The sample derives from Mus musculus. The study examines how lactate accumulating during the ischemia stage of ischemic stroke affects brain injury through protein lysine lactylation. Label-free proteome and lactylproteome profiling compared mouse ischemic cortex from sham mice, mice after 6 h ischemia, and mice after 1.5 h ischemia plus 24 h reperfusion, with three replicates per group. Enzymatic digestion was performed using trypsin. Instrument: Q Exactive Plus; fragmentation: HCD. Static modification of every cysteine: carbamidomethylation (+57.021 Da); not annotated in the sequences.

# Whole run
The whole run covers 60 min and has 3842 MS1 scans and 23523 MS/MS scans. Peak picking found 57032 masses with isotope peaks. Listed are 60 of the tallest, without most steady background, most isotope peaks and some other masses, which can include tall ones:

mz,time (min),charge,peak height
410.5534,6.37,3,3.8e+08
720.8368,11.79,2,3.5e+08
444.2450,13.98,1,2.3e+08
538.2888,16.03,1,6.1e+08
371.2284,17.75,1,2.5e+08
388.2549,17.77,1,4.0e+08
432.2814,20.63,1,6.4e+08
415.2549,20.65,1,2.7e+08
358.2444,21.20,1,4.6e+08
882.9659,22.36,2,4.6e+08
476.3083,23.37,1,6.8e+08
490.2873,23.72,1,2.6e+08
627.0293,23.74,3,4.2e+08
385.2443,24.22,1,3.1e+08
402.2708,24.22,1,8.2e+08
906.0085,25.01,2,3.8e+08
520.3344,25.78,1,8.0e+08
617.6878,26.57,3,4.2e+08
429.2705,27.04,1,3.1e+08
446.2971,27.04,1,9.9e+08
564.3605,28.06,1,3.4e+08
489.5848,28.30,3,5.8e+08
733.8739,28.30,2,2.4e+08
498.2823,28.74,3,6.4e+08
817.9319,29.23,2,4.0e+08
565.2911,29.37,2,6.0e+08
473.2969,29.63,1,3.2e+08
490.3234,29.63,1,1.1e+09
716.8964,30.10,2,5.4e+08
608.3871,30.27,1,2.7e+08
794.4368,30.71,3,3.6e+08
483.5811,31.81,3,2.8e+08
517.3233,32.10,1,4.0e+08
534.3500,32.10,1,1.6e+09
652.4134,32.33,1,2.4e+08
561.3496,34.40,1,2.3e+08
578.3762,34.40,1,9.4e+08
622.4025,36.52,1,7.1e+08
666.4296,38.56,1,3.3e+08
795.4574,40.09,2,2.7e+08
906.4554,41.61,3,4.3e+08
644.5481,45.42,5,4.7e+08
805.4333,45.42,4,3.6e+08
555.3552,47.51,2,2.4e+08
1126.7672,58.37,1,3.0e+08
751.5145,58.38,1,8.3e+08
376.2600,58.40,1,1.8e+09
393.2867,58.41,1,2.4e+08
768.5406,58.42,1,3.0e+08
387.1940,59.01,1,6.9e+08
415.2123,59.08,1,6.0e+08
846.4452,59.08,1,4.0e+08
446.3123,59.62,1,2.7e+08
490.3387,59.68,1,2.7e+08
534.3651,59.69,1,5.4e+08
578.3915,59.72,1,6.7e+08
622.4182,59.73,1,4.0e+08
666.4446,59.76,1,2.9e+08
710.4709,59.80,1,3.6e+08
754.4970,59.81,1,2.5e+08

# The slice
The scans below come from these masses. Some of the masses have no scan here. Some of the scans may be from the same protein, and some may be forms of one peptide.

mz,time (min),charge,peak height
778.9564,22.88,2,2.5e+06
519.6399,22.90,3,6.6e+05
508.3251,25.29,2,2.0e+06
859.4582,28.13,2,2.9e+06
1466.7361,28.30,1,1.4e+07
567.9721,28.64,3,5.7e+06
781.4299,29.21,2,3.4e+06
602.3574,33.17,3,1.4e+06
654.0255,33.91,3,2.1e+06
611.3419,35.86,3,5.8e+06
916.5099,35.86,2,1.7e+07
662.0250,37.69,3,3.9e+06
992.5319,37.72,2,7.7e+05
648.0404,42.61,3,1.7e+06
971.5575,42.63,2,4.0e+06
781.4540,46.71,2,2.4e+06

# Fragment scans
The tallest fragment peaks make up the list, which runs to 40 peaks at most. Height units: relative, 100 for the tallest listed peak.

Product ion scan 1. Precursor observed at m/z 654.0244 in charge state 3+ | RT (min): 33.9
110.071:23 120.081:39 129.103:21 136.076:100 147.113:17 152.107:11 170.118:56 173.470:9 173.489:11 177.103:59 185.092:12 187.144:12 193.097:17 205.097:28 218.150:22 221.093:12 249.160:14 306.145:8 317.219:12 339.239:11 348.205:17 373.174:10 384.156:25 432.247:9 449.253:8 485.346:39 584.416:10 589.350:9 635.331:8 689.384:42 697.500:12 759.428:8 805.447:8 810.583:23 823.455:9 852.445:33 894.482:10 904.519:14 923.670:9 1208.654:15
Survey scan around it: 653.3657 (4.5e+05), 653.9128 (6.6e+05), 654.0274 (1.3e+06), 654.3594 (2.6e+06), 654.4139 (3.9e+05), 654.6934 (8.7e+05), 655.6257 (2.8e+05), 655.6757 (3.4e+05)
Putative peptide: GFTPLHVAAK(hib)YGSLDVAK
P(correct): 0.90
Fragment assignments:
imm H: 110.071
imm F: 120.081
y1-H2O: 129.103
imm Y: 136.076
y1: 147.113
a2: 177.103
int(YG-CO): 193.097
b2: 205.097
y2: 218.150
int(YG): 221.093
b3: 306.145
y3: 317.219
int(PLH): 348.205
int(GSLD): 373.174
y4: 432.247
int(TPLH): 449.253
int(PLHVAA): 589.350
b6-H2O: 635.331
y7: 689.384
b8: 823.455
y8: 852.445
b9: 894.482
y11: 1208.654

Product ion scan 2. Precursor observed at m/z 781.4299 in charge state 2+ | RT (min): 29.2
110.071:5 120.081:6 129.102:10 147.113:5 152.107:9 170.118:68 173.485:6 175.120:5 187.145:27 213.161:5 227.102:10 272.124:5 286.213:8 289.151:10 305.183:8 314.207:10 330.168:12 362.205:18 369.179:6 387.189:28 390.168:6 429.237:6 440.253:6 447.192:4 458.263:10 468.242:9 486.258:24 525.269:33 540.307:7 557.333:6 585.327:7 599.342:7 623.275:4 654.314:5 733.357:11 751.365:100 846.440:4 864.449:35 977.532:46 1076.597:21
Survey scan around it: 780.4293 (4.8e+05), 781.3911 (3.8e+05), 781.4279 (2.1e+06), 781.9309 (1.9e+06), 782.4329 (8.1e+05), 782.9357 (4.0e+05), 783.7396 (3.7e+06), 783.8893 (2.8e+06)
Putative peptide: VGDK(hib)VLLPEYGGTK
P(correct): 0.90
Fragment assignments:
a2: 129.102
y1: 147.113
int(VL): 213.161
int(PE): 227.102
b3: 272.124
int(K(hib)V-CO): 286.213
y3: 305.183
int(K(hib)V): 314.207
int(DK(hib)): 330.168
y4: 362.205
int(GDK(hib)): 387.189
int(PEY): 390.168
int(DK(hib)V): 429.237
int(PEYG): 447.192
a4: 458.263
b4-H2O: 468.242
b4: 486.258
y5: 525.269
a5: 557.333
b5: 585.327
y6: 654.314
y7-H2O: 733.357
y7: 751.365
y8-H2O: 846.440
y8: 864.449
y9: 977.532
y10: 1076.597

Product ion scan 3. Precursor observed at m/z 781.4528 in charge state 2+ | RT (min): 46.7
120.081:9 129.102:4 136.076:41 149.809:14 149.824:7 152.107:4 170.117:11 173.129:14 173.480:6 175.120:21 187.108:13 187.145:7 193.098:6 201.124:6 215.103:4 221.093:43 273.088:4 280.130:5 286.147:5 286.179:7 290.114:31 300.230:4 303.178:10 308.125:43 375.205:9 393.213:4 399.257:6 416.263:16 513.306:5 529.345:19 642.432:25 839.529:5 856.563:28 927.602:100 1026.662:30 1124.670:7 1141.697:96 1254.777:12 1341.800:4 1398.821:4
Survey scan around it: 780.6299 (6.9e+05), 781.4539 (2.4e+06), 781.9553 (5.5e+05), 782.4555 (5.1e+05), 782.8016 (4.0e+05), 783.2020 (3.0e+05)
Putative peptide: YGSLDVAK(hib)LLLQR
P(correct): 0.90
Fragment assignments:
imm Y: 136.076
int(SL-CO): 173.129
y1: 175.120
int(DV-CO): 187.108
a2: 193.098
int(SL): 201.124
int(DV): 215.103
b2: 221.093
a3: 280.130
y2-NH3: 286.147
int(AK(hib)): 286.179
b3-H2O: 290.114
y2: 303.178
b3: 308.125
y3: 416.263
y4: 529.345
y5: 642.432
y6-NH3: 839.529
y6: 856.563
y7: 927.602
y8: 1026.662
y9-NH3: 1124.670
y9: 1141.697
y10: 1254.777
y11: 1341.800
y12: 1398.821

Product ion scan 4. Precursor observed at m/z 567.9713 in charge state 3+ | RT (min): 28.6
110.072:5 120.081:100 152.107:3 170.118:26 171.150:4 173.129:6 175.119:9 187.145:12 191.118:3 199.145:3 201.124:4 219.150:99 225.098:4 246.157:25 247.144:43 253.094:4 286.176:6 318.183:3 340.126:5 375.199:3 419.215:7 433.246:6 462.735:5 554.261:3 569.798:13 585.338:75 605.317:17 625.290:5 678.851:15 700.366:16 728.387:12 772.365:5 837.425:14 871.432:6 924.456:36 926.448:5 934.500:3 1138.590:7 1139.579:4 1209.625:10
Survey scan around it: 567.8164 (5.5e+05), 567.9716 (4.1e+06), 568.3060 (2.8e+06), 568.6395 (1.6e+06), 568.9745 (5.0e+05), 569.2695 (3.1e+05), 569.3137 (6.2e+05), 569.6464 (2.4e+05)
Putative peptide: FVVFAK(hib)SHDPIEAR
P(correct): 0.90
Fragment assignments:
imm H: 110.072
imm F: 120.081
int(VV-CO): 171.150
y1: 175.119
int(VV): 199.145
a2: 219.150
int(SH): 225.098
y2: 246.157
b2: 247.144
int(HD): 253.094
int(AK(hib)): 286.176
int(VFA): 318.183
int(SHD): 340.126
y3: 375.199
y7^2: 419.215
b7^2: 433.246
y8^2: 462.735
int(K(hib)SHD): 554.261
y9^2: 569.798
y5: 585.338
y10^2: 605.317
y11^2: 678.851
y6: 700.366
y12^2: 728.387
y7: 837.425
y8: 924.456
y9: 1138.590
y10: 1209.625

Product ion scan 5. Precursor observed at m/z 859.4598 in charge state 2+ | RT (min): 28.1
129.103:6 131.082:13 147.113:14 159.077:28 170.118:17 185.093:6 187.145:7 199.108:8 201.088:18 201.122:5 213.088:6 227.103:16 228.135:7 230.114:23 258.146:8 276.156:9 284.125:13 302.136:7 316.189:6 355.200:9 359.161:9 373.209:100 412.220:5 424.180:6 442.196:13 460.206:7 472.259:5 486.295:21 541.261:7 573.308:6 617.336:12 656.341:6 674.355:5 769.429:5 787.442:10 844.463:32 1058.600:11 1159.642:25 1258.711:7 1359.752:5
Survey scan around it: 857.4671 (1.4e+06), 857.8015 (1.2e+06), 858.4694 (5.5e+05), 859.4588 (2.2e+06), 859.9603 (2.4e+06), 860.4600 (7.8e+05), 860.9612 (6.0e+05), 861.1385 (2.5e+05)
Putative peptide: SAAETVTK(hib)GGIMLPEK
P(correct): 0.90
Fragment assignments:
y1-H2O: 129.103
a2: 131.082
y1: 147.113
b2: 159.077
int(PE-CO): 199.108
int(AE): 201.088
int(TV): 201.122
int(PE): 227.103
int(GGI): 228.135
b3: 230.114
y2-H2O: 258.146
y2: 276.156
int(AET-H2O): 284.125
int(AET): 302.136
int(TK(hib)): 316.189
y3-H2O: 355.200
b4: 359.161
y3: 373.209
b5-H2O: 442.196
b5: 460.206
y4: 486.295
b6-H2O: 541.261
y5: 617.336
y7-H2O: 769.429
y7: 787.442
y8: 844.463
y9: 1058.600
y10: 1159.642
y11: 1258.711
y12: 1359.752

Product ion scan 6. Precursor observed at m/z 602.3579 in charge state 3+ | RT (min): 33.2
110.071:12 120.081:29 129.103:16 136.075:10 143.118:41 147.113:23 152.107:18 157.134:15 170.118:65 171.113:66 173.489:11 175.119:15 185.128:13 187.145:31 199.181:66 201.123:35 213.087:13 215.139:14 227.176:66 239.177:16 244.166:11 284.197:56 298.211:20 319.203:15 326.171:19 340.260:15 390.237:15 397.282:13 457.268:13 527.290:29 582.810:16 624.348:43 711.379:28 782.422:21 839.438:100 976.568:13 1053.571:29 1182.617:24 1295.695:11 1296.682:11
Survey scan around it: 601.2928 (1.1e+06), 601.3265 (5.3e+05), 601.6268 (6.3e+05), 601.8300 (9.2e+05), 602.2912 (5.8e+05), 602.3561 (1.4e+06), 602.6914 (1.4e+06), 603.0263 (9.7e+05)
Putative peptide: VALLLLEK(hib)GASPHATAK
P(correct): 0.90
Fragment assignments:
imm H: 110.071
y1-H2O: 129.103
a2: 143.118
y1: 147.113
int(AL-CO): 157.134
b2: 171.113
int(AL): 185.128
int(LL-CO): 199.181
y2-NH3: 201.123
int(LL): 227.176
b3: 284.197
int(ALL): 298.211
y3: 319.203
int(LLL): 340.260
y4: 390.237
b4: 397.282
int(LEK(hib)): 457.268
y5: 527.290
y11-H2O^2: 582.810
y6: 624.348
y7: 711.379
y8: 782.422
y9: 839.438
y10: 1053.571
y11: 1182.617
y12: 1295.695

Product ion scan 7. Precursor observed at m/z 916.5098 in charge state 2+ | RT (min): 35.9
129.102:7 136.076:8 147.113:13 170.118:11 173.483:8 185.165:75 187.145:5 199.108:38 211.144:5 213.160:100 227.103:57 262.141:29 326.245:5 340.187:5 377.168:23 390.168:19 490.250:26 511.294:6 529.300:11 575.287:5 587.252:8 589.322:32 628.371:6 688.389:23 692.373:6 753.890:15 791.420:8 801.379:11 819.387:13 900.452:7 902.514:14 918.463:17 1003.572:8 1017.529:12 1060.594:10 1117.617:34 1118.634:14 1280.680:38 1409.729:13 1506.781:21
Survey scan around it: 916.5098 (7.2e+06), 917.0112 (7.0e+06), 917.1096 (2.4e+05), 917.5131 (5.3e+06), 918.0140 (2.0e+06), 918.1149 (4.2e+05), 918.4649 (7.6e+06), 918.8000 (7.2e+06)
Putative peptide: VLLPEYGGTK(hib)VVLDDK
P(correct): 0.90
Fragment assignments:
y1-H2O: 129.102
imm Y: 136.076
y1: 147.113
a2: 185.165
int(PE-CO): 199.108
int(LP): 211.144
b2: 213.160
int(PE): 227.103
y2: 262.141
b3: 326.245
int(LPE): 340.187
y3: 377.168
int(PEY): 390.168
y4: 490.250
y5: 589.322
y6: 688.389
y13^2: 753.890
y7: 902.514
y8: 1003.572
y9: 1060.594
y10: 1117.617
y11: 1280.680
y12: 1409.729
y13: 1506.781

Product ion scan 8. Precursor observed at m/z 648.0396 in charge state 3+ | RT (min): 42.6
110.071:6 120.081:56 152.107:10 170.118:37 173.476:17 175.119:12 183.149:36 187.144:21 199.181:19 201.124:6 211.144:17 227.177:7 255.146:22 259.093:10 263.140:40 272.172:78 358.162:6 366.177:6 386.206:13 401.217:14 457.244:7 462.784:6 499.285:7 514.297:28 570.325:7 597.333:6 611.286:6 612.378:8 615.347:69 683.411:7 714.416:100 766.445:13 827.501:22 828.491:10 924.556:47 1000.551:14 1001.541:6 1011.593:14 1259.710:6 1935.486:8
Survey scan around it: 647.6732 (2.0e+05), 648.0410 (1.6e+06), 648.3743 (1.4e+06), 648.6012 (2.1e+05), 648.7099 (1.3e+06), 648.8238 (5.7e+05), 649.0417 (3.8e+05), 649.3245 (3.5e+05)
Putative peptide: ILGNK(hib)ATFSPIVTLEPR
P(correct): 0.90
Fragment assignments:
imm F: 120.081
y1: 175.119
int(PI-CO): 183.149
a2: 199.181
int(VT): 201.124
int(PI): 211.144
b2: 227.177
y2-NH3: 255.146
y2: 272.172
int(GNK(hib)): 386.206
y3: 401.217
int(GNK(hib)A): 457.244
y8^2: 462.784
y4: 514.297
y5-H2O: 597.333
b5: 612.378
y5: 615.347
b6: 683.411
y6: 714.416
b7-H2O: 766.445
y7: 827.501
y8: 924.556
b9-H2O: 1000.551
b9-NH3: 1001.541
y9: 1011.593
y11: 1259.710

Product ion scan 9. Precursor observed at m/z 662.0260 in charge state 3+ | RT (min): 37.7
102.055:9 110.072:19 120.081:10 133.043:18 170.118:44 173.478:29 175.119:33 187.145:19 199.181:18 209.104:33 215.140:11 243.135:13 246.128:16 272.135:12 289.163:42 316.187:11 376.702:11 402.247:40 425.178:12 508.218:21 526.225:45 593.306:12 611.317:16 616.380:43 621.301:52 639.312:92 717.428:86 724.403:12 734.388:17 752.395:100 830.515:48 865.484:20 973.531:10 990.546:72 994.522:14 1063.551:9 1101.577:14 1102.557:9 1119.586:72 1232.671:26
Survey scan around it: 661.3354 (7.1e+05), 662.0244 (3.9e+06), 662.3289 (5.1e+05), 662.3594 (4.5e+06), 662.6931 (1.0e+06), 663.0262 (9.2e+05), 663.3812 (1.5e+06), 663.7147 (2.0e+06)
Putative peptide: HATDTILIECLTK(hib)INR
P(correct): 0.90
Fragment assignments:
imm E: 102.055
imm H: 110.072
imm C(cam): 133.043
y1: 175.119
int(TI-CO): 187.145
b2: 209.104
int(TI): 215.140
int(IE): 243.135
y2-NH3: 272.135
y2: 289.163
int(TK(hib)): 316.187
b7^2: 376.702
y3: 402.247
b4: 425.178
b5-H2O: 508.218
b5: 526.225
a6: 611.317
y4: 616.380
b6-H2O: 621.301
b6: 639.312
y5: 717.428
a7: 724.403
b7-H2O: 734.388
b7: 752.395
y6: 830.515
b8: 865.484
y7: 990.546
b9: 994.522
y8-H2O: 1101.577
y8-NH3: 1102.557
y8: 1119.586
y9: 1232.671

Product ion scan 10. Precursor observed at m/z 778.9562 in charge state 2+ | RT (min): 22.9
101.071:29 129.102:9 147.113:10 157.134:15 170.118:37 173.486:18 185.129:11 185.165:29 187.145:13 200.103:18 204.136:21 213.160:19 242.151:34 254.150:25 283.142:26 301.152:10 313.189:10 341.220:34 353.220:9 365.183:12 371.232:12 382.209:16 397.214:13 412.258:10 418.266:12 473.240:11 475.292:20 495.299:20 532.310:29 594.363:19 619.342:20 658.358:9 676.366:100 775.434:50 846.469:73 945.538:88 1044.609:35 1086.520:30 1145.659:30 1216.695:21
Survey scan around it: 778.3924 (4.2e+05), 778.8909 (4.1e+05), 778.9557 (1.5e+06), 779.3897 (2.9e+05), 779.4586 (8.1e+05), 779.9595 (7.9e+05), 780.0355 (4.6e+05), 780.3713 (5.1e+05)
Putative peptide: VLQATVVAVGSGGK(hib)GK
P(correct): 0.90
Fragment assignments:
imm Q: 101.071
y1-H2O: 129.102
y1: 147.113
a2: 185.165
int(QA): 200.103
y2: 204.136
b2: 213.160
int(LQ): 242.151
int(QAT-H2O): 283.142
int(QAT): 301.152
int(LQA): 313.189
b3: 341.220
int(ATVV): 371.232
b4: 412.258
y3: 418.266
y4: 475.292
b5-H2O: 495.299
y5: 532.310
b6-H2O: 594.363
y6: 619.342
y7-H2O: 658.358
y7: 676.366
y8: 775.434
y9: 846.469
y10: 945.538
y11: 1044.609
y12: 1145.659
y13: 1216.695

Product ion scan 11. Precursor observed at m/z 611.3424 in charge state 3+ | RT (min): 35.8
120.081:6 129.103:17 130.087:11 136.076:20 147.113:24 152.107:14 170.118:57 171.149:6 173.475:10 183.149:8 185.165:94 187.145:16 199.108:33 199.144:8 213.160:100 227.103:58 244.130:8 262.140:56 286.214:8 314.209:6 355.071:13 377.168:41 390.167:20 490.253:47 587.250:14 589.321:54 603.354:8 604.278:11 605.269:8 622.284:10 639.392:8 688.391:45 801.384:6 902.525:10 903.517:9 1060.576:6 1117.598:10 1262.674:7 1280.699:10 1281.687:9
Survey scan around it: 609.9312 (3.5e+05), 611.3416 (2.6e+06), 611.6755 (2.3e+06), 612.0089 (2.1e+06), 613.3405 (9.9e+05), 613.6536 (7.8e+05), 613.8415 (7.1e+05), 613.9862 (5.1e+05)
Same neutral mass as scan 7, in a different charge state and at about the same time. The peaks in common include that scan's b2, y1, y2, y3, y4, y5, y6 and y7.
Putative peptide: VLLPEYGGTK(hib)VVLDDK
P(correct): 0.90
Fragment assignments:
y1-H2O: 129.103
y1-NH3: 130.087
imm Y: 136.076
y1: 147.113
int(VV-CO): 171.149
a2: 185.165
int(PE-CO): 199.108
int(VV): 199.144
b2: 213.160
int(PE): 227.103
y2-H2O: 244.130
y2: 262.140
int(K(hib)V-CO): 286.214
int(K(hib)V): 314.209
y3: 377.168
int(PEY): 390.167
y4: 490.253
y5: 589.321
y6: 688.391
y7: 902.525
y11-H2O: 1262.674

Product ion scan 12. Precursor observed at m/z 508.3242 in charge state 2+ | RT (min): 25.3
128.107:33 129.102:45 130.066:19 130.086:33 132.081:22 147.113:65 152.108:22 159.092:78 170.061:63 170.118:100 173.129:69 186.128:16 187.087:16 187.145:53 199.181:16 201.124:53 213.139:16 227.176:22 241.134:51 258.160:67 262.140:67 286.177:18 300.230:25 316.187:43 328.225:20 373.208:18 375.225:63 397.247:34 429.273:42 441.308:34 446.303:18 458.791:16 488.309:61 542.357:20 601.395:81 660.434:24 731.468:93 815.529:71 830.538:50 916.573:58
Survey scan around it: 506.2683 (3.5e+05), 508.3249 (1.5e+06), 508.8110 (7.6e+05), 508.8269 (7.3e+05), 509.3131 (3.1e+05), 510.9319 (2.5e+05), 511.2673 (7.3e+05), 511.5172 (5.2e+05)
Putative peptide: VTK(hib)LLLDK
P(correct): 0.90
Fragment assignments:
y1-H2O: 129.102
y1-NH3: 130.086
y1: 147.113
a2: 173.129
b2: 201.124
y2: 262.140
y3: 375.225
b3-H2O: 397.247
int(TK(hib)L): 429.273
int(K(hib)LL): 441.308
y7^2: 458.791
y4: 488.309
int(TK(hib)LL): 542.357
y5: 601.395
y6: 815.529
y7: 916.573

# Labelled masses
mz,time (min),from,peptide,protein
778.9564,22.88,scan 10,VLQATVVAVGSGGK(hib)GK,Hspe1
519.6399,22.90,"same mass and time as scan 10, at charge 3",VLQATVVAVGSGGK(hib)GK,Hspe1
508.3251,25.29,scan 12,VTK(hib)LLLDK,Ank2
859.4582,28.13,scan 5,SAAETVTK(hib)GGIMLPEK,Hspe1
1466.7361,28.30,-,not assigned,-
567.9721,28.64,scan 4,FVVFAK(hib)SHDPIEAR,Ank2
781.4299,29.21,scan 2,VGDK(hib)VLLPEYGGTK,Hspe1
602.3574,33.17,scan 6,VALLLLEK(hib)GASPHATAK,Ank2
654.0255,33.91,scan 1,GFTPLHVAAK(hib)YGSLDVAK,Ank2
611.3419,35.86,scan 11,VLLPEYGGTK(hib)VVLDDK,Hspe1
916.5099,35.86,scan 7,VLLPEYGGTK(hib)VVLDDK,Hspe1
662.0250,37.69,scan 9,HATDTILIECLTK(hib)INR,Ank2
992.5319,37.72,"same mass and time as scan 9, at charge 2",HATDTILIECLTK(hib)INR,Ank2
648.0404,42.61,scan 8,ILGNK(hib)ATFSPIVTLEPR,Ank2
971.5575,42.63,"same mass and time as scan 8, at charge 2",ILGNK(hib)ATFSPIVTLEPR,Ank2
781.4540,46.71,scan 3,YGSLDVAK(hib)LLLQR,Ank2

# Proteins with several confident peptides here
- Scans 1, 3, 4, 6, 8, 9 and 12: 7 peptides of Ankyrin-2 (Ank2, Q8C8R3). These scans cover residues 380-387, 563-585, 611-627, 1176-1192, 1297-1310 and 3580-3595 of its 3898 residues.
- Scans 2, 5, 7, 10 and 11: 4 peptides of 10 kDa heat shock protein, mitochondrial (Hspe1, Q64433). These scans cover residues 21-36, 41-56 and 67-86 of its 102 residues.